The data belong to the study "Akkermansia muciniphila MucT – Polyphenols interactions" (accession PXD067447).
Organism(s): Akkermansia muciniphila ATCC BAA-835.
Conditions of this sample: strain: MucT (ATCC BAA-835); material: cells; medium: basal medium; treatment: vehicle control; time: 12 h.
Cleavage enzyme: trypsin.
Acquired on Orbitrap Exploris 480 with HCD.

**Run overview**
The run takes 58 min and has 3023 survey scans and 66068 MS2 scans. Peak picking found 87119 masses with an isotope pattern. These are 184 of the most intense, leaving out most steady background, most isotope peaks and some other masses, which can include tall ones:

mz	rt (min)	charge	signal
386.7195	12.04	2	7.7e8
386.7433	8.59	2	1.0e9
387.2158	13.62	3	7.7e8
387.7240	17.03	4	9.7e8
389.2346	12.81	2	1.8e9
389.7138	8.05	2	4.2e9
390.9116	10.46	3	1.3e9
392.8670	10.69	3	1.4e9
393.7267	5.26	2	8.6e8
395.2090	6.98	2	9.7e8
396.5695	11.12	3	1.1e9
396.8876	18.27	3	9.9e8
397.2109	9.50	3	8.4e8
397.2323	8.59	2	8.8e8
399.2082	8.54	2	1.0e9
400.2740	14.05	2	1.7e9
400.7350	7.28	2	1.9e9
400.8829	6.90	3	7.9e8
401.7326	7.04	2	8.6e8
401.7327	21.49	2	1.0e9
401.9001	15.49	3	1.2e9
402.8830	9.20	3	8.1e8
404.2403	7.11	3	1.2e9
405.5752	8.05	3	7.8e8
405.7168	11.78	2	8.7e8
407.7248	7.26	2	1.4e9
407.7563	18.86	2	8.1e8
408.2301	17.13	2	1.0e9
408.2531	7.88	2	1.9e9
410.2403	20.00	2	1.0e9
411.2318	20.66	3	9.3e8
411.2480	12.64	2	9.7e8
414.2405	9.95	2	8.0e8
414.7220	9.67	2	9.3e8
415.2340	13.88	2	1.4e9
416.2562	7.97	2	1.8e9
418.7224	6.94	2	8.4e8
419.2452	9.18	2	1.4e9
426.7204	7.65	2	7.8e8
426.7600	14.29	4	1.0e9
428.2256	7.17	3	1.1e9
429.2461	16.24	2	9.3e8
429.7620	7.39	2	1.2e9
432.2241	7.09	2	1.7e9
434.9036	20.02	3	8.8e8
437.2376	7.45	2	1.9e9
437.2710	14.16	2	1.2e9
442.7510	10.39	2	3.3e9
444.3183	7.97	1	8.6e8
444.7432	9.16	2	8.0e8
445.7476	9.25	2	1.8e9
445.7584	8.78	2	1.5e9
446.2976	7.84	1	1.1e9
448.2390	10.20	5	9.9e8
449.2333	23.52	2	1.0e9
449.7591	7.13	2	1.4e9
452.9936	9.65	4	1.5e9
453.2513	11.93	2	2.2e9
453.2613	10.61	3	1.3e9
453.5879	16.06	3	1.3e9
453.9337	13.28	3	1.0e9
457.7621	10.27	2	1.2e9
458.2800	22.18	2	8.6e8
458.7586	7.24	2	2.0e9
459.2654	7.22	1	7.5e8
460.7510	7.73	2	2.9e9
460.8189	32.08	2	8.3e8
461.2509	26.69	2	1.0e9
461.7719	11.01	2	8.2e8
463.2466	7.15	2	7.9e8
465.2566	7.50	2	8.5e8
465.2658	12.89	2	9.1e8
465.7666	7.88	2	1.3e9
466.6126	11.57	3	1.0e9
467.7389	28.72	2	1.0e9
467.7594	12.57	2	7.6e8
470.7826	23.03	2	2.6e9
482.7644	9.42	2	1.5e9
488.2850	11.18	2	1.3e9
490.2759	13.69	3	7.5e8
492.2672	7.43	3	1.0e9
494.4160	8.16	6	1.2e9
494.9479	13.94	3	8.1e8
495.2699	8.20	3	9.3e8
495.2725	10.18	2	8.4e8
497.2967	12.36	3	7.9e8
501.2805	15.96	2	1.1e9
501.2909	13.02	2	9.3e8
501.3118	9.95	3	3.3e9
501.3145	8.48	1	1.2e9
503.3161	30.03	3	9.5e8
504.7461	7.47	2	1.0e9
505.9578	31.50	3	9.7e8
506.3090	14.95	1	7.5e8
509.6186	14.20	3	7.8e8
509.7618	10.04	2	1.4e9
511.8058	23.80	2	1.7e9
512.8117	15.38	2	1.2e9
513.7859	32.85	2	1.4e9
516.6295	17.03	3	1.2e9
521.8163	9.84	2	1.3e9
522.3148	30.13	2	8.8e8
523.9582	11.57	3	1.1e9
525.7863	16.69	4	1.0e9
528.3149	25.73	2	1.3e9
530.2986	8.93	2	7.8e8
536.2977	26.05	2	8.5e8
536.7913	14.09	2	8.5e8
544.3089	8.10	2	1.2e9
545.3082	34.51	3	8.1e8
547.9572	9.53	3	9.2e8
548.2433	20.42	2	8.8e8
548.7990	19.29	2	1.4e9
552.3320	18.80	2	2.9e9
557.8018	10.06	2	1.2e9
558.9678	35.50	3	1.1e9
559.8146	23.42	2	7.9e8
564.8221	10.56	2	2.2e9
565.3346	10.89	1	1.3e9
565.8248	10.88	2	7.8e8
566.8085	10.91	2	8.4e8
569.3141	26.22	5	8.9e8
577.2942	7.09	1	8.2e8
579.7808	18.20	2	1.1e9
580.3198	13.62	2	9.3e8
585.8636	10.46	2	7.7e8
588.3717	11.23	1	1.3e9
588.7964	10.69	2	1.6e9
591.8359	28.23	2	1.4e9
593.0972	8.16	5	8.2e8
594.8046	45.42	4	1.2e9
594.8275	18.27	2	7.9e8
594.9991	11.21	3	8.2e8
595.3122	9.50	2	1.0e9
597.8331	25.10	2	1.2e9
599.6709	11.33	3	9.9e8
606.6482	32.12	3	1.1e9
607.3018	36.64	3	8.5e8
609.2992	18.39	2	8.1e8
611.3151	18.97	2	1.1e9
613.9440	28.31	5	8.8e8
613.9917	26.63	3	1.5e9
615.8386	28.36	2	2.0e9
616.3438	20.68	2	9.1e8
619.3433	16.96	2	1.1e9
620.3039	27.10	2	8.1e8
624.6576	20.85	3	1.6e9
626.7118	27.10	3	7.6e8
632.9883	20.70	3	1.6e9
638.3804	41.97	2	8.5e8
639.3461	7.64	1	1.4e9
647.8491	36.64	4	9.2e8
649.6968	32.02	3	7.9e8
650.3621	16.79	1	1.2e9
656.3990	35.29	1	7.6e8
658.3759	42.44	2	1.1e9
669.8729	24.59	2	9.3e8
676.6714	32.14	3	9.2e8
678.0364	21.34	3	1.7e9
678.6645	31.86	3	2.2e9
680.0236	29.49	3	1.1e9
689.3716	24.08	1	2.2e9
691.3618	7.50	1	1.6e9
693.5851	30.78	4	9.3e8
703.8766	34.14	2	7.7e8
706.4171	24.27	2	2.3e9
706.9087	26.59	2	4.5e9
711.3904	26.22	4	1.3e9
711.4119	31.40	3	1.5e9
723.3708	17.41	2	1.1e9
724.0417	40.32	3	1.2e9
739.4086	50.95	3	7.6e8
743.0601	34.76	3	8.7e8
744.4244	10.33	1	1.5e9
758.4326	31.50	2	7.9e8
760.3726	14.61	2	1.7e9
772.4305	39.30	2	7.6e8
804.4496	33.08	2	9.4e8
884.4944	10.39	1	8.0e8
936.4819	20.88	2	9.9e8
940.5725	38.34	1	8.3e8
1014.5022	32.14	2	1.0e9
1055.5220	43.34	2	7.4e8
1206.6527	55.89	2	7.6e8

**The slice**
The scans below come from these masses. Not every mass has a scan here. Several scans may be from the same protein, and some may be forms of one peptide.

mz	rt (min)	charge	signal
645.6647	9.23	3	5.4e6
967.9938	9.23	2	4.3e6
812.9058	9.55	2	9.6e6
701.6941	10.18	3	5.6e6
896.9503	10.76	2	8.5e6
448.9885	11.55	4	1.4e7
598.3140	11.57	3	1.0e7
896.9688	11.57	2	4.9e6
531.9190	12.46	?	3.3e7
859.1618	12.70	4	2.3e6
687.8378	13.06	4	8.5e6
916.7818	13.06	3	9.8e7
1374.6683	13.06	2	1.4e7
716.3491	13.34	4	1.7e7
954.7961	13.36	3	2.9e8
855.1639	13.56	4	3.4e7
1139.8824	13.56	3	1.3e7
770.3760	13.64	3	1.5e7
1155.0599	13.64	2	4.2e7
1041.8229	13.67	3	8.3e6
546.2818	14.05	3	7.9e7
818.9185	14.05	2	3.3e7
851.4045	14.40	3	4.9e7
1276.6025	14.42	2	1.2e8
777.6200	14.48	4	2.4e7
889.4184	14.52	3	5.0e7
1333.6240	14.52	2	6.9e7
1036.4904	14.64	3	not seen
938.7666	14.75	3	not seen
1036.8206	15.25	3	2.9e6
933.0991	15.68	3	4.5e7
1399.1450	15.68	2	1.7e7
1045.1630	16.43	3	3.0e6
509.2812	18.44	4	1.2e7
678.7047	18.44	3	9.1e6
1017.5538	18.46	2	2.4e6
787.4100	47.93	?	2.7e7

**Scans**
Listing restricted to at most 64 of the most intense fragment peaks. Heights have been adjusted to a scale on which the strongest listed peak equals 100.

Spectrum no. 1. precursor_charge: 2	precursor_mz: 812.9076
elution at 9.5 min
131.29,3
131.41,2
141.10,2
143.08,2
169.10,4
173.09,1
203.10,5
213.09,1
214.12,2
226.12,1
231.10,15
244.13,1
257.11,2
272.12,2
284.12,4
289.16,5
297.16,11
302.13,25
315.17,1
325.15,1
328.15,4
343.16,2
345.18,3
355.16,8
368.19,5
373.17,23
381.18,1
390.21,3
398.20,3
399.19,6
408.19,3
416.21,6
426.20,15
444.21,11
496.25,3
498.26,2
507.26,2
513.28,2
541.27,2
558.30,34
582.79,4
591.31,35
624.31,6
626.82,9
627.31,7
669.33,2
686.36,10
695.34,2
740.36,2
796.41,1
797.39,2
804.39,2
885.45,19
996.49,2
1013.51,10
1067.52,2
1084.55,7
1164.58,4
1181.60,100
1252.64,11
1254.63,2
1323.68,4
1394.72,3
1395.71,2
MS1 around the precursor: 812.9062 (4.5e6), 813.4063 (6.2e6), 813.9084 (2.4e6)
Best candidate: TEAAAPAQAQQPATGGR (confident)
From: Small ribosomal subunit protein uS5 (rpsE, A0A2N8I790)
Labelled peaks:
141.10 int AP-28
143.08 int AA
169.10 int AP
173.09 int AT
203.10 a2
213.09 b2-18
214.12 int AAA
226.12 int QP
231.10 b2
272.12 int EAA
284.12 b3-18
289.16 y3
297.16 int PAQ
302.13 b3
343.16 int EAAA
345.18 a4
355.16 b4-18
368.19 int APAQ
373.17 b4
390.21 y4
398.20 int QPAT
416.21 a5
426.20 b5-18
444.21 b5
496.25 int PAQAQ
498.26 y10-18^2
507.26 y10^2
558.30 y6
582.79 y12-17^2
591.31 y12^2
624.31 int PAQAQQ
626.82 y13^2
669.33 y7-17
686.36 y7
740.36 b8
796.41 y8-18
797.39 y8-17
804.39 precursor-17^2
885.45 y9
996.49 y10-17
1013.51 y10
1067.52 b11
1084.55 y11
1181.60 y12
1252.64 y13
1323.68 y14
1394.72 y15

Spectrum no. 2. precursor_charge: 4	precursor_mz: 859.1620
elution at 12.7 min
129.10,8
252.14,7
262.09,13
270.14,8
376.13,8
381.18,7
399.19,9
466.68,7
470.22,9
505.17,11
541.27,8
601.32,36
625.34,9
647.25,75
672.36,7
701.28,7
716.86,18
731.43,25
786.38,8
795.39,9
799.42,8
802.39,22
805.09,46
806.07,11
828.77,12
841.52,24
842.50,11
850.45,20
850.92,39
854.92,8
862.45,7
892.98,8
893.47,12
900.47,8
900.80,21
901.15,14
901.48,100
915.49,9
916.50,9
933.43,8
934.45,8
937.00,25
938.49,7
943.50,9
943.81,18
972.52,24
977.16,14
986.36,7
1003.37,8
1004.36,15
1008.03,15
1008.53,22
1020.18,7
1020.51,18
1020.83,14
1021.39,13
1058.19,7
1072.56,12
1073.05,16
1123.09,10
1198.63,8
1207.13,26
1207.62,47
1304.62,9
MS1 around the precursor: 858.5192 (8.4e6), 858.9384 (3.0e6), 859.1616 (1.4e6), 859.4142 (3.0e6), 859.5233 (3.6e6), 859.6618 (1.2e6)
Best candidate: M(ox)NNETENTAPATEAAAPAQAQQPATGGRGPRGPR (probable)
From: Small ribosomal subunit protein uS5 (rpsE, A0A2N8I790)
Labelled peaks:
252.14 int TAP-18
262.09 b2
270.14 int TAP
376.13 b3
399.19 int PATE
470.22 int PATEA
505.17 b4
541.27 int PATEAA
601.32 y18^3
672.36 y21^3
805.09 y25^3
828.77 y26^3
854.92 precursor-17^4
862.45 y27^3
892.98 y18-17^2
900.47 y28^3
901.48 y18^2
937.00 y19^2
972.52 y20^2
977.16 y30^3
1003.37 b9-18
1004.36 b9-17
1008.03 y21^2
1008.53 y21^2+i
1020.18 y31^3
1020.51 y31^3+i
1021.39 b9
1058.19 y32^3
1072.56 y22^2
1123.09 y23^2
1198.63 y25-17^2
1207.13 y25^2
1207.62 y25^2+i

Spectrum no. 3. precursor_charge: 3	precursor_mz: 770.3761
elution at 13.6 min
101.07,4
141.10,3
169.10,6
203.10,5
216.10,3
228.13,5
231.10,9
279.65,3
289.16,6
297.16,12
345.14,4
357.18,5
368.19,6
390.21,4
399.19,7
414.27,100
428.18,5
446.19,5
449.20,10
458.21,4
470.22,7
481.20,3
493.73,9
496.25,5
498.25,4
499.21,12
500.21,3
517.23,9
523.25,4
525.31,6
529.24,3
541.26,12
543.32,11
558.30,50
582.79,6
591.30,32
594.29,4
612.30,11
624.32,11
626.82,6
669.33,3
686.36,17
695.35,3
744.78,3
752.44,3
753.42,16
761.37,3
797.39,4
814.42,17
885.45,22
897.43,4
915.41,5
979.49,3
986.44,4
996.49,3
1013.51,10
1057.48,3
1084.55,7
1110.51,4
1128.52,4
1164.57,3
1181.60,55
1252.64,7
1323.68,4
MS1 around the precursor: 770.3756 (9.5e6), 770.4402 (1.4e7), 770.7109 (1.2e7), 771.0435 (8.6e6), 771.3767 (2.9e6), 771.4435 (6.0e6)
Against scan 1, the neutral mass is about 684.31 Da heavier. Recurring here: scan 1's y9, y10, y11, y12, y12^2, y13, y13^2 and y14. Moved by the same mass: that scan's b3 to 986.44 (b10 here), b4 to 1057.48 (b11 here), b5 to 1128.52 (b12 here).
Best candidate: TENTAPATEAAAPAQAQQPATGGR (confident)
From: Small ribosomal subunit protein uS5 (rpsE, A0A2N8I790)
Labelled peaks:
101.07 Q immonium
141.10 int AP-28
169.10 int AP
203.10 a2
216.10 int NT
231.10 b2
279.65 y6^2
289.16 y3
297.16 int PAQ
345.14 b3
368.19 int APAQ
390.21 y4
399.19 int PATE
428.18 b4-18
446.19 b4
470.22 int PATEA
496.25 int PAQAQ
498.25 y10-18^2
499.21 b5-18
517.23 b5
541.26 int PATEAA
558.30 y6
582.79 y12-17^2
591.30 y12^2
626.82 y13^2
669.33 y7-17
686.36 y7
797.39 y8-17
814.42 y8
885.45 y9
915.41 b9
986.44 b10
996.49 y10-17
1013.51 y10
1057.48 b11
1084.55 y11
1110.51 b12-18
1128.52 b12
1164.57 y12-17
1181.60 y12
1252.64 y13
1323.68 y14

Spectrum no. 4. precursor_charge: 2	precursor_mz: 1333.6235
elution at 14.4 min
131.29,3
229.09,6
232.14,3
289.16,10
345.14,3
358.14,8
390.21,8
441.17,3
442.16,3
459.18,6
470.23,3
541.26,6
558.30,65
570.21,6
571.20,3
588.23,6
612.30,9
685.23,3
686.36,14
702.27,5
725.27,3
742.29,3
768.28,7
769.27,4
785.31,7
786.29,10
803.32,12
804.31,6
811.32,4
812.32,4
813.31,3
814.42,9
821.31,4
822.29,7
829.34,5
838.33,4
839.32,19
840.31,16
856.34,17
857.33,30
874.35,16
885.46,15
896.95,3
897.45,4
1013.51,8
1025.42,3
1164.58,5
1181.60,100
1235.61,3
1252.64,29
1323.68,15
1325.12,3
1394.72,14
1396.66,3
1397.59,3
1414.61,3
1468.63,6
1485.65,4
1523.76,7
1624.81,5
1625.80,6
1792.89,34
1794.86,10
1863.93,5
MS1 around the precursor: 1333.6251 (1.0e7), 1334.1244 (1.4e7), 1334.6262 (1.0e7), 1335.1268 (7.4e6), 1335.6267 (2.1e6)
Against scan 3, the neutral mass is about 357.13 Da heavier. Recurring here: that scan's y6, y7, y8, y9, y10, y12, y13 and y14. Moved by the same mass: that scan's b2 to 588.23 (b5 here), b3 to 702.27 (b6 here), b4 to 803.32 (b7 here), b5 to 874.35 (b8 here), b11 to 1414.61 (b14 here).
Best candidate: NNETENTAPATEAAAPAQAQQPATGGR (confident)
From: Small ribosomal subunit protein uS5 (rpsE, A0A2N8I790)
Labelled peaks:
229.09 b2
232.14 y2
289.16 y3
345.14 int NET
358.14 b3
390.21 y4
441.17 b4-18
442.16 b4-17
459.18 b4
470.23 int PATEA
541.26 int PATEAA
558.30 y6
570.21 b5-18
571.20 b5-17
588.23 b5
686.36 y7
702.27 b6
785.31 b7-18
786.29 b7-17
803.32 b7
814.42 y8
856.34 b8-18
857.33 b8-17
874.35 b8
885.46 y9
896.95 y19^2
897.45 y19^2+i
1013.51 y10
1025.42 b10-17
1164.58 y12-17
1181.60 y12
1235.61 y13-17
1252.64 y13
1323.68 y14
1325.12 precursor-17^2
1394.72 y15
1397.59 b14-17
1414.61 b14
1468.63 b15-17
1485.65 b15
1523.76 y16
1624.81 y17
1625.80 y17+i
1792.89 y19
1863.93 y20

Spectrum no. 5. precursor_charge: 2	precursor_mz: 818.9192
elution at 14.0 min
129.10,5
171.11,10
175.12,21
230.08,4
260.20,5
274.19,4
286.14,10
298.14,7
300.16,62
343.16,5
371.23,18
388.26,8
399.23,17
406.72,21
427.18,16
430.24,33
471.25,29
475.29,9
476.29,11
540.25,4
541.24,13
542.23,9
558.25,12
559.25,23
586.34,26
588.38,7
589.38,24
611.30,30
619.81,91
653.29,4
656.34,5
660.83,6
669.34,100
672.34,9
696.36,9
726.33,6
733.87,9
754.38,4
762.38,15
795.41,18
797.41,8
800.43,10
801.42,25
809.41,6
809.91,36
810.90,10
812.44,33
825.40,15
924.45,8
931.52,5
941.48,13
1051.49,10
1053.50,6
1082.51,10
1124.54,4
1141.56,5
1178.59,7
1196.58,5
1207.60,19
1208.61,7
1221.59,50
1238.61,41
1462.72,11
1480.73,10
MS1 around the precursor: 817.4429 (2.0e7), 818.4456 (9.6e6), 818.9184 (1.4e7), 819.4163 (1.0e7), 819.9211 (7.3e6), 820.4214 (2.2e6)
Best candidate: IGEVPAEEPERPASR (confident)
From: Uncharacterized protein (Amuc_1717, B2UMH9)
Labelled peaks:
171.11 b2
175.12 y1
286.14 int GEV
298.14 int PAE
300.16 b3
371.23 a4
399.23 b4
406.72 y7^2
427.18 int PAEE
430.24 y4
471.25 y8^2
586.34 y5
611.30 y11-17^2
619.81 y11^2
660.83 y12-17^2
669.34 y12^2
696.36 b7
733.87 y13^2
762.38 y14^2
795.41 y7-17
797.41 a8
809.91 precursor-18^2
812.44 y7
825.40 b8
924.45 y8-17
941.48 y8
1051.49 b10
1053.50 y9-17
1124.54 y10-17
1141.56 y10
1207.60 b11
1221.59 y11-17
1238.61 y11
1462.72 b14

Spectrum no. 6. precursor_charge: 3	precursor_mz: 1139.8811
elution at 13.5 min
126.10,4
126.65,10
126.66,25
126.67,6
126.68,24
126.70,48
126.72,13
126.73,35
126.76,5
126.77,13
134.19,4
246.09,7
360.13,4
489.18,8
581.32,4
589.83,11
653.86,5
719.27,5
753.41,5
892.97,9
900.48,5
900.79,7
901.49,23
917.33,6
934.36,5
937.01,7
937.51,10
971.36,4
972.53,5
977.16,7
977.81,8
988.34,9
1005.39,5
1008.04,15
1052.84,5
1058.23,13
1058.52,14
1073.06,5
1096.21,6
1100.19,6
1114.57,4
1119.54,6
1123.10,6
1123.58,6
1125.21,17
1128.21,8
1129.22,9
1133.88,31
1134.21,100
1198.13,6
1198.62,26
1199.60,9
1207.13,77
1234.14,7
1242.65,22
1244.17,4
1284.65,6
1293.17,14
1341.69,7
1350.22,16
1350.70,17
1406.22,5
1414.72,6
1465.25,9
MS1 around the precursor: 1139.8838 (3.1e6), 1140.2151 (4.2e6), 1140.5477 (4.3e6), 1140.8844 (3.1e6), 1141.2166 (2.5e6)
Against scan 2, the neutral mass is about 16.00 Da lighter. Recurring here: scan 2's y18^2, y19^2, y20^2, y21^2, y23^2 and y25^2. Moved by the same mass: scan 2's b2 to 246.09, b3 to 360.13, b4 to 489.18, b9 to 1005.39.
Best candidate: MNNETENTAPATEAAAPAQAQQPATGGRGPRGPR (probable)
From: Small ribosomal subunit protein uS5 (rpsE, A0A2N8I790)
Labelled peaks:
246.09 b2
360.13 b3
489.18 b4
581.32 y12-17^2
589.83 y12^2
653.86 y13^2
719.27 b6
753.41 y15^2
892.97 y18-17^2
901.49 y18^2
917.33 b8-17
934.36 b8
937.01 y19^2
937.51 y19^2+i
972.53 y20^2
1005.39 b9
1008.04 y21^2
1096.21 y33^3
1114.57 y23-17^2
1123.10 y23^2
1133.88 precursor-18^3
1134.21 precursor-17^3
1198.13 y25-18^2
1198.62 y25-17^2
1207.13 y25^2
1234.14 y26-17^2
1242.65 y26^2
1284.65 y27-17^2
1293.17 y27^2
1341.69 y28-17^2
1406.22 y29-17^2
1414.72 y29^2
1465.25 y30^2

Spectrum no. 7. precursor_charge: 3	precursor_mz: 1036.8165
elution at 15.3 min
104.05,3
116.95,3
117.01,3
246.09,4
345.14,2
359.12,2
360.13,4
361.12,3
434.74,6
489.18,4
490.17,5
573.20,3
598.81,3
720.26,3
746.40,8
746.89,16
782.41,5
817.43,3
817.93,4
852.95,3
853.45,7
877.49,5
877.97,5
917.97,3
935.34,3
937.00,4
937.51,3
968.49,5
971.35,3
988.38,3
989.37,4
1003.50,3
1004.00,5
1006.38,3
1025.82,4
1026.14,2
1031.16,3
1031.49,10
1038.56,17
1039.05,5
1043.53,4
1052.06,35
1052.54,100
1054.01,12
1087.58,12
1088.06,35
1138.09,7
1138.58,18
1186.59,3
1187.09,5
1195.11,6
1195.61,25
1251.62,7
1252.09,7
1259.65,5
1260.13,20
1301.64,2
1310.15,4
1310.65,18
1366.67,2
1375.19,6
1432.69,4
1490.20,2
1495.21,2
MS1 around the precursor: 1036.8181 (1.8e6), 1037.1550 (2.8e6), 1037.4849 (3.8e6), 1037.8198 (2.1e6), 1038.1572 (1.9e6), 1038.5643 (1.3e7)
Best candidate: MNNETENTAPATEAAAPAQAQQ(deam)PATGGRGPR (possible) / MNNETENTAPATEAAAPAQAQ(deam)QPATGGRGPR (possible)
Localization is not certain.
From: Small ribosomal subunit protein uS5 (rpsE, A0A2N8I790)
Labelled peaks (first sequence):
104.05 M immonium
246.09 b2
360.13 b3
434.74 y9^2
489.18 b4
573.20 b5-17
598.81 y12^2
746.89 y15^2
782.41 y16^2
817.93 y17^2
853.45 y18^2
917.97 y19^2
968.49 y20^2
988.38 b9-17
1004.00 y21^2
1031.16 precursor-17^3
1043.53 y22-18^2
1052.54 y22^2
1088.06 y23^2
1138.58 y24^2
1186.59 y25-18^2
1187.09 y25-17^2
1195.61 y25^2
1251.62 y26-17^2
1260.13 y26^2
1301.64 y27-18^2
1310.65 y27^2
1366.67 y28-17^2
1375.19 y28^2

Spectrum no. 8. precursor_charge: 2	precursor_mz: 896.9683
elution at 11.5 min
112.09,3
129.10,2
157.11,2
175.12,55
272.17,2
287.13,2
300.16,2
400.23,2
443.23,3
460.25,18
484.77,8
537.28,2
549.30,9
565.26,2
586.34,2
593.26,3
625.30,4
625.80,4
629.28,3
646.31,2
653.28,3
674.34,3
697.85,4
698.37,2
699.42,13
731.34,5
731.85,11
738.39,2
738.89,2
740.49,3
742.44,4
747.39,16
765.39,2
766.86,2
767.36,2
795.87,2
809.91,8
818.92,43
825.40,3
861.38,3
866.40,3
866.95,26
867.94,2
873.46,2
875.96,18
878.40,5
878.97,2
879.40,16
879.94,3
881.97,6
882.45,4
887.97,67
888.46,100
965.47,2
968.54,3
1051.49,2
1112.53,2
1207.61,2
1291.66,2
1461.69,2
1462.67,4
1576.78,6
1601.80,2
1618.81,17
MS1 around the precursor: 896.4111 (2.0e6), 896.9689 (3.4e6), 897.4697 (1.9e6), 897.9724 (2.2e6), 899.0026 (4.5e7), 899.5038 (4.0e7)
Against scan 5, this peptide measures about 156.10 Da heavier. The peaks in common include that scan's b3, b8, b10, b11 and y1. Moved by the same mass, divided by the ion's charge: that scan's b14 to 1618.81 (b15 here), y4 to 586.34 (y5 here), y5 to 742.44 (y6 here), y7 to 968.54 (y8 here), y7^2 to 484.77 (y8^2 here).
Best candidate: IGEVPAEEPERPASRR (probable)
From: Uncharacterized protein (Amuc_1717, B2UMH9)
Labelled peaks:
112.09 R-17 immonium
157.11 y1-18
175.12 y1
300.16 b3
484.77 y8^2
549.30 y9^2
586.34 y5
653.28 int PAEEPE
697.85 y12^2
738.39 y13-18^2
738.89 y13-17^2
742.44 y6
747.39 y13^2
809.91 b15^2
825.40 b8
887.97 precursor-18^2
888.46 precursor-17^2
968.54 y8
1051.49 b10
1207.61 b11
1601.80 b15-17
1618.81 b15

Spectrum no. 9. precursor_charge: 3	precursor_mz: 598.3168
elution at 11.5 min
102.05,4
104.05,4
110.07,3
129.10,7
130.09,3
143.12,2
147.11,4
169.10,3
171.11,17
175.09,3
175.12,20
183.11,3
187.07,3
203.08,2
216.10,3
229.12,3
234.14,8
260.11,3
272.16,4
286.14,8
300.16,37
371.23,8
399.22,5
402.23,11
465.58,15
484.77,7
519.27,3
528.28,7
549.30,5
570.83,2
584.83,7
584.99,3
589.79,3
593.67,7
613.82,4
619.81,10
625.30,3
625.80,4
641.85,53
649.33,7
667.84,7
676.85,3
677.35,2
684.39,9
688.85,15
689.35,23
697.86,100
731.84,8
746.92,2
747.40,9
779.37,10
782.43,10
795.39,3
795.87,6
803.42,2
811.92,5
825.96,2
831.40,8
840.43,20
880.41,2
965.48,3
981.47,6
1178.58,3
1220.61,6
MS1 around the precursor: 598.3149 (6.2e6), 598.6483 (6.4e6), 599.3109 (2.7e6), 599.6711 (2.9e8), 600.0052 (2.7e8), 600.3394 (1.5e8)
Same neutral mass as scan 8, at another charge and at about the same time. Recurring here: that scan's b3, y1, y8^2, y9^2, y12^2 and y13^2.
Best candidate: IGEVPAEEPERPASRR (confident)
From: Uncharacterized protein (Amuc_1717, B2UMH9)
Labelled peaks:
102.05 E immonium
143.12 a2
169.10 int PA
171.11 b2
175.12 y1
187.07 int GE
229.12 int EV
272.16 a3
286.14 int GEV
300.16 b3
371.23 a4
399.22 b4
484.77 y8^2
549.30 y9^2
613.82 y10^2
649.33 y11^2
688.85 y12-18^2
689.35 y12-17^2
697.86 y12^2
747.40 y13^2
811.92 y14^2
840.43 y15^2

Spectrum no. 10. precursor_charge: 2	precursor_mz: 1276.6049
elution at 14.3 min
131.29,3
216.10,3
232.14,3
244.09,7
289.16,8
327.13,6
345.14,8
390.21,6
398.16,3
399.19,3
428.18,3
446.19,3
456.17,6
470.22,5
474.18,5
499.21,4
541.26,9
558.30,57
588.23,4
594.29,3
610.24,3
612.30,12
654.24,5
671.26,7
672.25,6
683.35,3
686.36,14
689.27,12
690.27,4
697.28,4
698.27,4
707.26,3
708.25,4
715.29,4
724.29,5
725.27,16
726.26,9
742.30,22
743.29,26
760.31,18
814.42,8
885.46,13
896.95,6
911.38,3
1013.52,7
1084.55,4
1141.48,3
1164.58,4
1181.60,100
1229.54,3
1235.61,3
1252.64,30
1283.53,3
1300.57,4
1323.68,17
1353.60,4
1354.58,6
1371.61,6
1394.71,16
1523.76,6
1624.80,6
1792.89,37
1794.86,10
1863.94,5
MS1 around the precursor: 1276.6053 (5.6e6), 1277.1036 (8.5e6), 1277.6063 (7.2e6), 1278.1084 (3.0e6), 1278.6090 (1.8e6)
Relative to scan 4, this peptide measures about 114.04 Da lighter. Shared peaks include scan 4's y13, y14, y15, y16, y17, y19, y19^2 and y20. Shifted by that mass: that scan's b3 to 244.09 (b2 here), b4 to 345.14 (b3 here), b5 to 474.18 (b4 here), b6 to 588.23 (b5 here), b7 to 689.27 (b6 here).
Best candidate: NETENTAPATEAAAPAQAQQPATGGR (confident)
From: Small ribosomal subunit protein uS5 (rpsE, A0A2N8I790)
Labelled peaks:
216.10 a2
232.14 y2
244.09 b2
289.16 y3
327.13 b3-18
345.14 b3
390.21 y4
446.19 a4
456.17 b4-18
470.22 int PATEA
474.18 b4
541.26 int PATEAA
558.30 y6
588.23 b5
671.26 b6-18
672.25 b6-17
686.36 y7
689.27 b6
742.30 b7-18
743.29 b7-17
760.31 b7
814.42 y8
885.46 y9
896.95 y19^2
911.38 b9-17
1013.52 y10
1084.55 y11
1164.58 y12-17
1181.60 y12
1229.54 b12
1235.61 y13-17
1252.64 y13
1283.53 b13-17
1300.57 b13
1323.68 y14
1353.60 b14-18
1354.58 b14-17
1371.61 b14
1394.71 y15
1523.76 y16
1624.80 y17
1792.89 y19
1863.94 y20

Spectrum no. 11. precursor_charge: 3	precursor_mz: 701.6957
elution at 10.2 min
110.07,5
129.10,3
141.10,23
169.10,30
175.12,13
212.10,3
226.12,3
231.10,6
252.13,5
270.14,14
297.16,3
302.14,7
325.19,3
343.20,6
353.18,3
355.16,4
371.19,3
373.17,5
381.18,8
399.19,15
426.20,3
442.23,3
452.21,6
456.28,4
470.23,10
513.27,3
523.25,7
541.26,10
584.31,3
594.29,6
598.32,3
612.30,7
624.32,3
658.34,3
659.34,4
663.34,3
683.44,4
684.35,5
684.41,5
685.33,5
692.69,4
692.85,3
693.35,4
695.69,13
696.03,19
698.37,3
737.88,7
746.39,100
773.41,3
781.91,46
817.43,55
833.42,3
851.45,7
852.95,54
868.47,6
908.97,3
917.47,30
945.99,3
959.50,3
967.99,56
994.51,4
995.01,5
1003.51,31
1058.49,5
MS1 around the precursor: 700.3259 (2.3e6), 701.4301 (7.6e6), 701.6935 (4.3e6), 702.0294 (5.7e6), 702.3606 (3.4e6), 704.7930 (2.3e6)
Best candidate: PATEAAAPAQAQQPATGGRGPR (probable)
From: Small ribosomal subunit protein uS5 (rpsE, A0A2N8I790)
Labelled peaks:
141.10 a2
169.10 b2
175.12 y1
226.12 int QP
231.10 int TE
252.13 b3-18
270.14 b3
297.16 int PAQ
302.14 int ATE
371.19 a4
373.17 int ATEA
381.18 b4-18
399.19 b4
442.23 a5
452.21 b5-18
470.23 b5
513.27 a6
523.25 b6-18
541.26 b6
584.31 a7
594.29 b7-18
598.32 y12^2
612.30 b7
695.69 precursor-18^3
696.03 precursor-17^3
737.88 y15-17^2
746.39 y15^2
781.91 y16^2
817.43 y17^2
851.45 y9-17
852.95 y18^2
868.47 y9
917.47 y19^2
967.99 y20^2
994.51 y21-18^2
995.01 y21-18^2+i
1003.51 y21^2

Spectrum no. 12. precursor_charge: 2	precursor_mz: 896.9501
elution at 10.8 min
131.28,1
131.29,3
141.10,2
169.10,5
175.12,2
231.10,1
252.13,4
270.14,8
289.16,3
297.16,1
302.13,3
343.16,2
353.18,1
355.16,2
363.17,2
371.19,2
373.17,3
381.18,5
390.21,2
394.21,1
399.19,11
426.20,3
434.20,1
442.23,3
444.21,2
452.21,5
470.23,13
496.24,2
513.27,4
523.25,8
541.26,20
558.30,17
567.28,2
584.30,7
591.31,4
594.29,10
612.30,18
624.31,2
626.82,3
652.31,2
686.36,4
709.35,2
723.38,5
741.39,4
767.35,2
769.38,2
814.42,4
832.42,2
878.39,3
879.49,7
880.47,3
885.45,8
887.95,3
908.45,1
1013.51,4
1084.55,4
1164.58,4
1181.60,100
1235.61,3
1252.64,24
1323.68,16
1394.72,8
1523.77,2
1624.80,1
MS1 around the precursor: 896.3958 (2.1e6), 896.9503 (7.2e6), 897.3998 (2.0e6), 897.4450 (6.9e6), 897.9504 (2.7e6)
Against scan 1, this peptide measures about 168.09 Da heavier. Shared peaks include that scan's y10, y11, y12, y12^2, y13, y13^2, y14 and y15. Moved by the same mass: scan 1's b2 to 399.19 (b4 here), b3 to 470.23 (b5 here), b4 to 541.26 (b6 here), b5 to 612.30 (b7 here), b8 to 908.45 (b10 here).
Best candidate: PATEAAAPAQAQQPATGGR (confident)
From: Small ribosomal subunit protein uS5 (rpsE, A0A2N8I790)
Labelled peaks:
141.10 a2
169.10 b2
175.12 y1
231.10 int TE
252.13 b3-18
270.14 b3
289.16 y3
297.16 int PAQ
302.13 int ATE
343.16 int EAAA
371.19 a4
373.17 int ATEA
381.18 b4-18
390.21 y4
399.19 b4
442.23 a5
452.21 b5-18
470.23 b5
513.27 a6
523.25 b6-18
541.26 b6
558.30 y6
584.30 a7
591.31 y12^2
594.29 b7-18
612.30 b7
624.31 int PAQAQQ
626.82 y13^2
686.36 y7
709.35 b8
814.42 y8
885.45 y9
887.95 precursor-18^2
908.45 b10
1013.51 y10
1084.55 y11
1164.58 y12-17
1181.60 y12
1235.61 b13
1252.64 y13
1323.68 y14
1394.72 y15
1523.77 y16
1624.80 y17

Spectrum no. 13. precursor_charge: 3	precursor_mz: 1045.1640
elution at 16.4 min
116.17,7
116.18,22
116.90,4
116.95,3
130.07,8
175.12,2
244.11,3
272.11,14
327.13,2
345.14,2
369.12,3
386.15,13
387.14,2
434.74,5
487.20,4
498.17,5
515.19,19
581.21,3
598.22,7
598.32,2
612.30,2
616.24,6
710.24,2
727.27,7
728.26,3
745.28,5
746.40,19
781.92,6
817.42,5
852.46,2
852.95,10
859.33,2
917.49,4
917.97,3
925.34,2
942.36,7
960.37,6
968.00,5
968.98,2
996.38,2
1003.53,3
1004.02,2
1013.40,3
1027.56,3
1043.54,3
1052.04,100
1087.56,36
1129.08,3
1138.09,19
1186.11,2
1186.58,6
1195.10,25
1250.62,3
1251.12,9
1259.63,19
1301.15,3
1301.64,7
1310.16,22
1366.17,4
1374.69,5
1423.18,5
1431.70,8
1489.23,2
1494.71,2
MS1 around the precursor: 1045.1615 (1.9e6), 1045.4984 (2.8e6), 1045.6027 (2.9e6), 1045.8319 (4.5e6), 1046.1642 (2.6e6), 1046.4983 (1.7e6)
Compared with scan 11, this peptide measures about 1030.40 Da heavier. Recurring here: scan 11's y1, y12^2, y15^2, y16^2, y17^2, y18^2, y20^2 and y21^2.
Best candidate: (+26)-MNNETENTAPATEAAAPAQAQQPATGGRGPR (probable)
From: Small ribosomal subunit protein uS5 (rpsE, A0A2N8I790)
Labelled peaks:
130.07 a1
175.12 y1
244.11 a2
272.11 b2
327.13 int NET-18
345.14 int NET
369.12 b3-17
386.15 b3
434.74 y9^2
487.20 a4
498.17 b4-17
515.19 b4
598.22 b5-18
598.32 y12^2
616.24 b5
727.27 b6-18
728.26 b6-17
745.28 b6
746.40 y15^2
781.92 y16^2
817.42 y17^2
852.95 y18^2
859.33 b7
942.36 b8-18
960.37 b8
968.00 y20^2
1003.53 y21^2
1013.40 b9-18
1043.54 y22-17^2
1052.04 y22^2
1087.56 y23^2
1129.08 y24-18^2
1138.09 y24^2
1186.11 y25-18^2
1186.58 y25-17^2
1195.10 y25^2
1250.62 y26-18^2
1251.12 y26-17^2
1259.63 y26^2
1301.15 y27-18^2
1301.64 y27-17^2
1310.16 y27^2
1366.17 y28-17^2
1374.69 y28^2
1423.18 y29-17^2
1431.70 y29^2

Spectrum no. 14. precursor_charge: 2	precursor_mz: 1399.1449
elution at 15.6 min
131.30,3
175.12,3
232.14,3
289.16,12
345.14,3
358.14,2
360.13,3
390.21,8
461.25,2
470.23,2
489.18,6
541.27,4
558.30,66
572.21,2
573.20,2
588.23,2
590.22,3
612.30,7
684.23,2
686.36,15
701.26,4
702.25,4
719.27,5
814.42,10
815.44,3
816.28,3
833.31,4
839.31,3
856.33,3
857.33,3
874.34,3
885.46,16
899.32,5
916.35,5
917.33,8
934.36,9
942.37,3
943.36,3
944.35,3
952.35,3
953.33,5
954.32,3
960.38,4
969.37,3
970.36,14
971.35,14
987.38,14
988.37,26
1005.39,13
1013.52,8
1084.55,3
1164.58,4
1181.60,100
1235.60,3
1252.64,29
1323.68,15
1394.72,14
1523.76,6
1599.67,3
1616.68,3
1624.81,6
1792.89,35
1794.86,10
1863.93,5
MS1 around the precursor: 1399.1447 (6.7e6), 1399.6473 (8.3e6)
Compared with scan 4, this peptide measures about 131.04 Da heavier. Shared peaks include scan 4's y12, y13, y14, y15, y16, y17, y19 and y20. Moved by the same mass: scan 4's b2 to 360.13 (b3 here), b3 to 489.18 (b4 here), b4 to 590.22 (b5 here), b5 to 719.27 (b6 here), b6 to 833.31 (b7 here).
Best candidate: MNNETENTAPATEAAAPAQAQQPATGGR (confident)
From: Small ribosomal subunit protein uS5 (rpsE, A0A2N8I790)
Labelled peaks:
175.12 y1
232.14 y2
289.16 y3
345.14 int NET
358.14 int NNE
360.13 b3
390.21 y4
461.25 y5
470.23 int PATEA
489.18 b4
541.27 int PATEAA
558.30 y6
572.21 b5-18
573.20 b5-17
590.22 b5
686.36 y7
701.26 b6-18
719.27 b6
814.42 y8
816.28 b7-17
833.31 b7
885.46 y9
916.35 b8-18
917.33 b8-17
934.36 b8
987.38 b9-18
988.37 b9-17
1005.39 b9
1013.52 y10
1084.55 y11
1164.58 y12-17
1181.60 y12
1235.60 y13-17
1252.64 y13
1323.68 y14
1394.72 y15
1523.76 y16
1599.67 b16-17
1616.68 b16
1624.81 y17
1792.89 y19
1863.93 y20

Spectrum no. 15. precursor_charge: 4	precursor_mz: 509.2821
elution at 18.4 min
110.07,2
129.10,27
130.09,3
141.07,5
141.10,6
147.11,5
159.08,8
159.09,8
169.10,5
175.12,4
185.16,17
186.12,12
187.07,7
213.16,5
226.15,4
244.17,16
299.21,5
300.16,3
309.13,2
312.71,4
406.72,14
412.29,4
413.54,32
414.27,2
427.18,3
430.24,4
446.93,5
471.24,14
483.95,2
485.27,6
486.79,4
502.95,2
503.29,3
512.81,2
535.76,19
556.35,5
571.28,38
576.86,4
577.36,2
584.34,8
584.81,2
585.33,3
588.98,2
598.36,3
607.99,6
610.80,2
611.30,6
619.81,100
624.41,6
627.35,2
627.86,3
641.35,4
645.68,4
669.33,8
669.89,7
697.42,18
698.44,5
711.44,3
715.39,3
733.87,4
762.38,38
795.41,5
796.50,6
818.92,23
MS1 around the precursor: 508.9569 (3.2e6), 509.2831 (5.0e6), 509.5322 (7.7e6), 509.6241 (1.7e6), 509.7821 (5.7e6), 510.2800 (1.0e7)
Against scan 5, this peptide measures about 397.28 Da heavier. The peaks in common include scan 5's y1, y4, y7^2, y8^2, y11^2, y13^2 and y14^2. Moved by the same mass: scan 5's b3 to 697.42 (b7 here), b4 to 796.50 (b8 here).
Best candidate: VLGKIGEVPAEEPERPASR (confident)
From: Uncharacterized protein (Amuc_1717, B2UMH9)
Labelled peaks:
141.07 int AS-18
141.10 int PA-28
159.08 int AS
169.10 int PA
175.12 y1
185.16 a2
186.12 int GK
187.07 int GE
213.16 b2
299.21 int LGK
300.16 int IGE
406.72 y7^2
412.29 int LGKI
413.54 y11^3
427.18 int PAEE
430.24 y4
471.24 y8^2
535.76 y9^2
571.28 y10^2
588.98 y16^3
607.99 y17^3
611.30 y11-17^2
619.81 y11^2
645.68 y18^3
697.42 b7
715.39 y6
733.87 y13^2
762.38 y14^2
795.41 y7-17
796.50 b8
818.92 y15^2

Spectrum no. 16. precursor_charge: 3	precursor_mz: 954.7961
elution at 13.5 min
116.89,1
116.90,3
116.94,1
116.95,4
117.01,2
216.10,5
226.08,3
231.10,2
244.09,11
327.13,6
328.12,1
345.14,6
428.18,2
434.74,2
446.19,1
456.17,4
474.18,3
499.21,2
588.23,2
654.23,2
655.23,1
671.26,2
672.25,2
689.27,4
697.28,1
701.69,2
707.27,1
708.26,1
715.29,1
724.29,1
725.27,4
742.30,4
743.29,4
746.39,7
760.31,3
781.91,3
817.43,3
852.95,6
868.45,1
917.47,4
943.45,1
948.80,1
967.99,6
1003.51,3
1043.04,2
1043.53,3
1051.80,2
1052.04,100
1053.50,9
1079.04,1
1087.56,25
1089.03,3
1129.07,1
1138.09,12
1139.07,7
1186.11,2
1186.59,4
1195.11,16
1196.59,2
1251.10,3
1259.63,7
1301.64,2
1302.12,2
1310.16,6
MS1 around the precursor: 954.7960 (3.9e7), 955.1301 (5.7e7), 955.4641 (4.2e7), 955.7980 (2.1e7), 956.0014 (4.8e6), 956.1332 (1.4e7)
Compared with scan 10, the neutral mass is about 310.17 Da heavier. Shared peaks include scan 10's b2, b3, b4, b5, b6 and b7. Shifted by that mass, divided by the ion's charge: scan 10's y19^2 to 1052.04 (y22^2 here).
Best candidate: NETENTAPATEAAAPAQAQQPATGGRGPR (confident)
From: Small ribosomal subunit protein uS5 (rpsE, A0A2N8I790)
Labelled peaks:
216.10 a2
226.08 b2-18
231.10 int ET
244.09 b2
327.13 b3-18
328.12 b3-17
345.14 b3
434.74 y9^2
446.19 a4
456.17 b4-18
474.18 b4
588.23 b5
671.26 b6-18
672.25 b6-17
689.27 b6
742.30 b7-18
743.29 b7-17
746.39 y15^2
760.31 b7
781.91 y16^2
817.43 y17^2
852.95 y18^2
917.47 y19^2
948.80 precursor-18^3
967.99 y20^2
1003.51 y21^2
1043.04 y22-18^2
1043.53 y22-17^2
1052.04 y22^2
1079.04 y23-17^2
1087.56 y23^2
1129.07 y24-18^2
1138.09 y24^2
1186.11 y25-18^2
1186.59 y25-17^2
1195.11 y25^2
1251.10 y26-17^2
1259.63 y26^2
1301.64 y27-17^2
1310.16 y27^2

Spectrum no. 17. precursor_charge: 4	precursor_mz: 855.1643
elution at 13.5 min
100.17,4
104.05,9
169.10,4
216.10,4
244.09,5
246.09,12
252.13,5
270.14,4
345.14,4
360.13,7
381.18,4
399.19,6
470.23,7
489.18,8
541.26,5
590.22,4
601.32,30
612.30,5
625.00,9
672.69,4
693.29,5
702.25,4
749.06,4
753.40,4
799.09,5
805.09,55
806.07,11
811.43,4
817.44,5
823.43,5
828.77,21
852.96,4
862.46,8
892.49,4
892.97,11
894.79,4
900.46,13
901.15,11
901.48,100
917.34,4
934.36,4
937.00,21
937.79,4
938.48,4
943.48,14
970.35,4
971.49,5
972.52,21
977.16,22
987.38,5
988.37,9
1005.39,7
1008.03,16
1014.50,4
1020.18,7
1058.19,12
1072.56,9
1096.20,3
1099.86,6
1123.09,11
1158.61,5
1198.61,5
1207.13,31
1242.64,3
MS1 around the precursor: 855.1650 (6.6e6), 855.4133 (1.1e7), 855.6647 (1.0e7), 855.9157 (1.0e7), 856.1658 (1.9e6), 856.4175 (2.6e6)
The same neutral mass as scan 6, at another charge and at about the same time. The peaks in common include that scan's y18^2, y19^2, y20^2, y21^2, y23^2, y25^2, y26^2 and y33^3.
Best candidate: MNNETENTAPATEAAAPAQAQQPATGGRGPRGPR (confident)
From: Small ribosomal subunit protein uS5 (rpsE, A0A2N8I790)
Labelled peaks:
104.05 M immonium
169.10 int AP
216.10 int NT
244.09 int NE
246.09 b2
252.13 int TAP-18
270.14 int TAP
345.14 int NET
360.13 b3
399.19 int PATE
470.23 int PATEA
489.18 b4
541.26 int PATEAA
590.22 b5
601.32 y18^3
625.00 y19^3
749.06 y23^3
753.40 y15^2
805.09 y25^3
817.44 y16^2
828.77 y26^3
852.96 y17^2
862.46 y27^3
892.49 y9-17
892.97 y18-17^2
900.46 y28^3
901.48 y18^2
917.34 b8-17
934.36 b8
937.00 y19^2
943.48 y29^3
972.52 y20^2
977.16 y30^3
987.38 b9-18
988.37 b9-17
1005.39 b9
1008.03 y21^2
1020.18 y31^3
1058.19 y32^3
1072.56 y22^2
1096.20 y33^3
1123.09 y23^2
1158.61 y24^2
1198.61 y25-17^2
1207.13 y25^2
1242.64 y26^2

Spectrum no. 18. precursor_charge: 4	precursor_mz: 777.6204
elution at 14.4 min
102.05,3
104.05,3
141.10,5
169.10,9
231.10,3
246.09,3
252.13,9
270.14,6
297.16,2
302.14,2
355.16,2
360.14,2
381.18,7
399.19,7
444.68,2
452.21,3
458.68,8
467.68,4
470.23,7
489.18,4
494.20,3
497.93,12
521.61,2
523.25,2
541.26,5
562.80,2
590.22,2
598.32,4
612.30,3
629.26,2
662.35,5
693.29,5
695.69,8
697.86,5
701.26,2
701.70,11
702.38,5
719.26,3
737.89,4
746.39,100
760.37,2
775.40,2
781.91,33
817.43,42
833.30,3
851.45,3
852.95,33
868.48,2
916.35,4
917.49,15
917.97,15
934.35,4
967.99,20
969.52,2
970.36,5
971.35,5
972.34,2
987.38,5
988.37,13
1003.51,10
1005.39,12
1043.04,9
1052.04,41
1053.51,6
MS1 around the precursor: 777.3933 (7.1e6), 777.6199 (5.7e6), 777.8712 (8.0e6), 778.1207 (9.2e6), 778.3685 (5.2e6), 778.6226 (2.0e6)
Relative to scan 13, the neutral mass is about 26.02 Da lighter. Shared peaks include that scan's y12^2, y15^2, y16^2, y17^2, y18^2, y20^2, y21^2 and y22^2. Shifted by that mass: scan 13's b2 to 246.09, b3 to 360.14, b4 to 489.18, b5 to 590.22, b6 to 719.26.
Best candidate: MNNETENTAPATEAAAPAQAQQPATGGRGPR (confident)
From: Small ribosomal subunit protein uS5 (rpsE, A0A2N8I790)
Labelled peaks:
102.05 E immonium
104.05 M immonium
141.10 int AP-28
169.10 int AP
231.10 int ET
246.09 b2
252.13 int TAP-18
270.14 int TAP
297.16 int PAQ
302.14 int ATE
360.14 b3
399.19 int PATE
470.23 int PATEA
489.18 b4
497.93 y15^3
521.61 y16^3
541.26 int PATEAA
562.80 y11^2
590.22 b5
598.32 y12^2
662.35 y13^2
697.86 y14^2
701.26 b6-18
701.70 y22^3
719.26 b6
737.89 y15-17^2
746.39 y15^2
781.91 y16^2
817.43 y17^2
833.30 b7
851.45 y9-17
852.95 y18^2
868.48 y9
916.35 b8-18
934.35 b8
967.99 y20^2
987.38 b9-18
988.37 b9-17
1003.51 y21^2
1005.39 b9
1043.04 y22-18^2
1052.04 y22^2

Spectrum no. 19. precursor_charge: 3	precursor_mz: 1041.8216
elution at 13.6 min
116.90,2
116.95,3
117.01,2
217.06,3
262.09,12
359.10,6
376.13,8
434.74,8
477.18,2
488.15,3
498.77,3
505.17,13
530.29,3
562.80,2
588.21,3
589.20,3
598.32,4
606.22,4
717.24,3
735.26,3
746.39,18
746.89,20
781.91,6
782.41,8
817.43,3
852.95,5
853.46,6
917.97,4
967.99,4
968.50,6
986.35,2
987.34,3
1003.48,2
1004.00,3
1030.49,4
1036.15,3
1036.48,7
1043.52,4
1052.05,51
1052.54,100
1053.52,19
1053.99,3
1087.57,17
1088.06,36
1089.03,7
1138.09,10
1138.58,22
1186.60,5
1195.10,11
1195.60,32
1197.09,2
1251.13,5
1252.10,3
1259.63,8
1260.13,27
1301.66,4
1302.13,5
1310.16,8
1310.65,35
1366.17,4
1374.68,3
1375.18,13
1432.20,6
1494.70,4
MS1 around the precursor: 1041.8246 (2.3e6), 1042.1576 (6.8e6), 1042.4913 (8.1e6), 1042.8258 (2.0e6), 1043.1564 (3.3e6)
Relative to scan 18, this peptide measures about 15.99 Da heavier. The peaks in common include scan 18's y11^2, y12^2, y15^2, y16^2, y17^2, y18^2, y20^2 and y22^2. Moved by the same mass: scan 18's b2 to 262.09, b3 to 376.13, b4 to 505.17, b5 to 606.22, b6 to 735.26.
Best candidate: M(ox)NNETENTAPATEAAAPAQAQQPATGGRGPR (confident)
From: Small ribosomal subunit protein uS5 (rpsE, A0A2N8I790)
Labelled peaks:
262.09 b2
359.10 b3-17
376.13 b3
434.74 y9^2
477.18 a4
488.15 b4-17
498.77 y10^2
505.17 b4
562.80 y11^2
588.21 b5-18
589.20 b5-17
598.32 y12^2
606.22 b5
717.24 b6-18
735.26 b6
746.39 y15^2
746.89 y15^2+i
781.91 y16^2
782.41 y16^2+i
817.43 y17^2
852.95 y18^2
853.46 y18^2+i
967.99 y20^2
1036.15 precursor-17^3
1036.48 precursor-17^3+i
1043.52 y22-17^2
1052.05 y22^2
1138.09 y24^2
1138.58 y24^2+i
1186.60 y25-17^2
1195.10 y25^2
1259.63 y26^2
1310.16 y27^2
1366.17 y28-17^2
1374.68 y28^2

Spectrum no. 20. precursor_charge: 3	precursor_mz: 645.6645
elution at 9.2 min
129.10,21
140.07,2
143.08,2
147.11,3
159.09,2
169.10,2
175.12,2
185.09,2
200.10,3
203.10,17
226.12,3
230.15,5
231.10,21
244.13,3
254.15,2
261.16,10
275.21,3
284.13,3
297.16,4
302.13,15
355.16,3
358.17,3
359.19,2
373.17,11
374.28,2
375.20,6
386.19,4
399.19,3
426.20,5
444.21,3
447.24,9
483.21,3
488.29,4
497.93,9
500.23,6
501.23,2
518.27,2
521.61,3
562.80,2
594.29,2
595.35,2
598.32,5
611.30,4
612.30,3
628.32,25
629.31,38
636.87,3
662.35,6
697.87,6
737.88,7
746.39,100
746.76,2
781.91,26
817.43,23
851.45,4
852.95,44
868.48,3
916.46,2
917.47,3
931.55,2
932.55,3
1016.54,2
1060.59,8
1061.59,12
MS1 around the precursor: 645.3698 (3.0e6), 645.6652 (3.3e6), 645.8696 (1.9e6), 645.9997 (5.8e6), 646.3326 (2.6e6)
Relative to scan 11, the neutral mass is about 168.09 Da lighter. The peaks in common include that scan's y1, y9, y12^2, y15^2, y16^2, y17^2, y18^2 and y19^2. Moved by the same mass: that scan's b4 to 231.10 (b2 here), b5 to 302.13 (b3 here), b6 to 373.17 (b4 here), b7 to 444.21 (b5 here).
Best candidate: TEAAAPAQAQQPATGGRGPR (confident)
From: Small ribosomal subunit protein uS5 (rpsE, A0A2N8I790)
Labelled peaks:
143.08 int AA
169.10 int AP
175.12 y1
200.10 int AQ
203.10 a2
226.12 int QP
231.10 b2
284.13 b3-18
297.16 int PAQ
302.13 b3
355.16 b4-18
373.17 b4
426.20 b5-18
444.21 b5
562.80 y11^2
594.29 b7-18
598.32 y12^2
612.30 b7
662.35 y13^2
697.87 y14^2
737.88 y15-17^2
746.39 y15^2
781.91 y16^2
817.43 y17^2
851.45 y9-17
852.95 y18^2
868.48 y9
917.47 y19^2

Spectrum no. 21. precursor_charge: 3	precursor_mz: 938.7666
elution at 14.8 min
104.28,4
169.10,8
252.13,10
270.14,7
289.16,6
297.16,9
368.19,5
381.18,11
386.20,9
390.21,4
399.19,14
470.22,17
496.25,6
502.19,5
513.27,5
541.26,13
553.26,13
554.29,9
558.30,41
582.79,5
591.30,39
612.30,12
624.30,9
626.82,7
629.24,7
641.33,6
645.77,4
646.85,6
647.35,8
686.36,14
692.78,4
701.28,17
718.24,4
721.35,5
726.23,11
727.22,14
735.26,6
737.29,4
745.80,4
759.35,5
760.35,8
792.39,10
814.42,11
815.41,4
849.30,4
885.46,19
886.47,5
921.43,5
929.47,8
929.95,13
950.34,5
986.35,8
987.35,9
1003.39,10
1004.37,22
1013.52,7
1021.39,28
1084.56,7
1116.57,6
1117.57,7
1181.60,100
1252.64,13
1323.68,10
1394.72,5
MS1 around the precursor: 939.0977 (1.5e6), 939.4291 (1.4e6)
Best candidate: M(ox)NNETENTAPATEAAAPAQAQQPATGGR as its M+1 isotope (confident)
From: Small ribosomal subunit protein uS5 (rpsE, A0A2N8I790)
Labelled peaks:
169.10 int AP
252.13 int TAP-18
270.14 int TAP
289.16 y3
297.16 int PAQ
368.19 int APAQ
390.21 y4
399.19 int PATE
470.22 int PATEA
496.25 int PAQAQ
541.26 int PATEAA
558.30 y6
582.79 y12-17^2
591.30 y12^2
626.82 y13^2
686.36 y7
718.24 b6-17
735.26 b6
814.42 y8
849.30 b7
885.46 y9
950.34 b8
1003.39 b9-18
1004.37 b9-17
1013.52 y10
1021.39 b9
1084.56 y11
1181.60 y12
1252.64 y13
1323.68 y14
1394.72 y15

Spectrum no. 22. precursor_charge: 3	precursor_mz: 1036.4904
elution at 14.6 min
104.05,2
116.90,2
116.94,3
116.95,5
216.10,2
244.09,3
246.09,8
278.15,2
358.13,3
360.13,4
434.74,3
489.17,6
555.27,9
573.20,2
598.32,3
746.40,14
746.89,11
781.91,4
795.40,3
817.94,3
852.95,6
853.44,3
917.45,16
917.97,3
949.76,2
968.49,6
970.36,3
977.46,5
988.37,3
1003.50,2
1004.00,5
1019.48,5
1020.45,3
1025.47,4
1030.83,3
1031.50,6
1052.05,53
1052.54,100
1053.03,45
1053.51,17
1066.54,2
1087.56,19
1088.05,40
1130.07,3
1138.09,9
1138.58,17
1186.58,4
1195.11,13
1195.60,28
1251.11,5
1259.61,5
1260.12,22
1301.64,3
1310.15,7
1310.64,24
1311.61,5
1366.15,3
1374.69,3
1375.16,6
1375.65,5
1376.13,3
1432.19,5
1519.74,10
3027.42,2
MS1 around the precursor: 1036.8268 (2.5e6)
Same neutral mass as scan 18, at another charge and at about the same time. The peaks in common include scan 18's b3, b4, y12^2, y15^2, y16^2, y18^2, y21^2 and y22^2.
Best candidate: MNNETENTAPATEAAAPAQAQQPATGGRGPR (probable)
From: Small ribosomal subunit protein uS5 (rpsE, A0A2N8I790)
Labelled peaks:
104.05 M immonium
216.10 int TGG
246.09 b2
358.13 int NNE
360.13 b3
434.74 y9^2
489.17 b4
573.20 b5-17
598.32 y12^2
746.40 y15^2
781.91 y16^2
852.95 y18^2
988.37 b9-17
1003.50 y21^2
1004.00 y21^2+i
1030.83 precursor-17^3
1052.05 y22^2
1087.56 y23^2
1138.09 y24^2
1138.58 y24^2+i
1186.58 y25-17^2
1195.11 y25^2
1251.11 y26-17^2
1259.61 y26^2
1301.64 y27-17^2
1310.15 y27^2
1366.15 y28-17^2
1374.69 y28^2

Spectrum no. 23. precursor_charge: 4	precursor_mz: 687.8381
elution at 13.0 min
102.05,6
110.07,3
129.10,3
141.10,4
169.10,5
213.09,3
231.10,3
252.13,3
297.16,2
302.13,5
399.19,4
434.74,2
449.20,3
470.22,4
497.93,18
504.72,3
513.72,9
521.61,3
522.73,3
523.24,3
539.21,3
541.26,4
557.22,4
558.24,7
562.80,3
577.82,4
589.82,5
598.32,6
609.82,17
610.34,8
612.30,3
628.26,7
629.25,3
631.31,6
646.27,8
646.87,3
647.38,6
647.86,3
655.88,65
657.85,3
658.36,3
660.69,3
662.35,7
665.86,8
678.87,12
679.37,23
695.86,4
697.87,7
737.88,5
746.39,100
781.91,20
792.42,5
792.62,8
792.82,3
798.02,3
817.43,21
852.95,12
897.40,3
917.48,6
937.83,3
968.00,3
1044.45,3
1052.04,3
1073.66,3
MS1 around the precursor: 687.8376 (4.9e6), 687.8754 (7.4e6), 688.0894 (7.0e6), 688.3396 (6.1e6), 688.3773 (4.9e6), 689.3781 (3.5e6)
Against scan 16, the neutral mass is about 114.04 Da lighter. Recurring here: scan 16's y9^2, y15^2, y16^2, y17^2, y18^2, y19^2, y20^2 and y22^2. Moved by the same mass: scan 16's b3 to 231.10 (b2 here), b7 to 646.27 (b6 here).
Best candidate: ETENTAPATEAAAPAQAQQPATGGRGPR (probable)
From: Small ribosomal subunit protein uS5 (rpsE, A0A2N8I790)
Labelled peaks:
102.05 a1
141.10 int AP-28
169.10 int AP
213.09 b2-18
231.10 b2
297.16 int PAQ
302.13 int ATE
399.19 int PATE
434.74 y9^2
470.22 int PATEA
497.93 y15^3
521.61 y16^3
541.26 int PATEAA
557.22 b5-18
562.80 y11^2
598.32 y12^2
628.26 b6-18
646.27 b6
662.35 y13^2
697.87 y14^2
737.88 y15-17^2
746.39 y15^2
781.91 y16^2
817.43 y17^2
852.95 y18^2
897.40 b9-18
917.48 y19^2
968.00 y20^2
1044.45 b10
1052.04 y22^2

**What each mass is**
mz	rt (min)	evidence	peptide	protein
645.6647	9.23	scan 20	TEAAAPAQAQQPATGGRGPR	rpsE
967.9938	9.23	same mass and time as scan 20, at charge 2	TEAAAPAQAQQPATGGRGPR	rpsE
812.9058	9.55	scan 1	TEAAAPAQAQQPATGGR	rpsE
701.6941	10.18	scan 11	PATEAAAPAQAQQPATGGRGPR	rpsE
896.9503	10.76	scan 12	PATEAAAPAQAQQPATGGR	rpsE
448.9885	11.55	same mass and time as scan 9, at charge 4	IGEVPAEEPERPASRR	Uncharacterized protein (B2UMH9)
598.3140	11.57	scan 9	IGEVPAEEPERPASRR	Uncharacterized protein (B2UMH9)
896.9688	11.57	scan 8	IGEVPAEEPERPASRR	Uncharacterized protein (B2UMH9)
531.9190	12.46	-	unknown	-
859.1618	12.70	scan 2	M(ox)NNETENTAPATEAAAPAQAQQPATGGRGPRGPR	rpsE
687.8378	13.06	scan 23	ETENTAPATEAAAPAQAQQPATGGRGPR	rpsE
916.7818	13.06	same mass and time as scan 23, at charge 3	ETENTAPATEAAAPAQAQQPATGGRGPR	rpsE
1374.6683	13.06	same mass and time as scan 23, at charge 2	ETENTAPATEAAAPAQAQQPATGGRGPR	rpsE
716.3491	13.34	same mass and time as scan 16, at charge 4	NETENTAPATEAAAPAQAQQPATGGRGPR	rpsE
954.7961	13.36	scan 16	NETENTAPATEAAAPAQAQQPATGGRGPR	rpsE
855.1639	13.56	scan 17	MNNETENTAPATEAAAPAQAQQPATGGRGPRGPR	rpsE
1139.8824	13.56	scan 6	MNNETENTAPATEAAAPAQAQQPATGGRGPRGPR	rpsE
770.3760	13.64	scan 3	TENTAPATEAAAPAQAQQPATGGR	rpsE
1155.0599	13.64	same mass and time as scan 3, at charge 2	TENTAPATEAAAPAQAQQPATGGR	rpsE
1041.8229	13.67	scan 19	M(ox)NNETENTAPATEAAAPAQAQQPATGGRGPR	rpsE
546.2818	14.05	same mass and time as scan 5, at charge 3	IGEVPAEEPERPASR	Uncharacterized protein (B2UMH9)
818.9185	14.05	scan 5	IGEVPAEEPERPASR	Uncharacterized protein (B2UMH9)
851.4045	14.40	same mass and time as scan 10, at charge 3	NETENTAPATEAAAPAQAQQPATGGR	rpsE
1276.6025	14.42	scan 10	NETENTAPATEAAAPAQAQQPATGGR	rpsE
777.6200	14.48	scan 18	MNNETENTAPATEAAAPAQAQQPATGGRGPR	rpsE
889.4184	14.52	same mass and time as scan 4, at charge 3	NNETENTAPATEAAAPAQAQQPATGGR	rpsE
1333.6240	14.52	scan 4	NNETENTAPATEAAAPAQAQQPATGGR	rpsE
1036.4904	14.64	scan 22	MNNETENTAPATEAAAPAQAQQPATGGRGPR	rpsE
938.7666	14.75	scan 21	M(ox)NNETENTAPATEAAAPAQAQQPATGGR as its M+1 isotope	rpsE
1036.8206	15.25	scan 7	MNNETENTAPATEAAAPAQAQQ(deam)PATGGRGPR (site uncertain)	rpsE
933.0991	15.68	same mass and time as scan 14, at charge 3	MNNETENTAPATEAAAPAQAQQPATGGR	rpsE
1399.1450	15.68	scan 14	MNNETENTAPATEAAAPAQAQQPATGGR	rpsE
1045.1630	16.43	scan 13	(+26)-MNNETENTAPATEAAAPAQAQQPATGGRGPR	rpsE
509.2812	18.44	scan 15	VLGKIGEVPAEEPERPASR	Uncharacterized protein (B2UMH9)
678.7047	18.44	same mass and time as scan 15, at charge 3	VLGKIGEVPAEEPERPASR	Uncharacterized protein (B2UMH9)
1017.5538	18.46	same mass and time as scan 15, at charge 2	VLGKIGEVPAEEPERPASR	Uncharacterized protein (B2UMH9)
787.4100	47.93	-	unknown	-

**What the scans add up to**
- Scans 1, 2, 3, 4, 6, 7, 10, 11, 12, 13, 14, 16, 17, 18, 19, 20, 21, 22 and 23: 12 peptides of Small ribosomal subunit protein uS5 (rpsE, A0A2N8I790). These scans cover residues 1-34 of its 220 residues.
- Scans 5, 8, 9 and 15: 3 peptides of Uncharacterized protein (Amuc_1717, B2UMH9). These scans cover residues 508-527 of its 530 residues.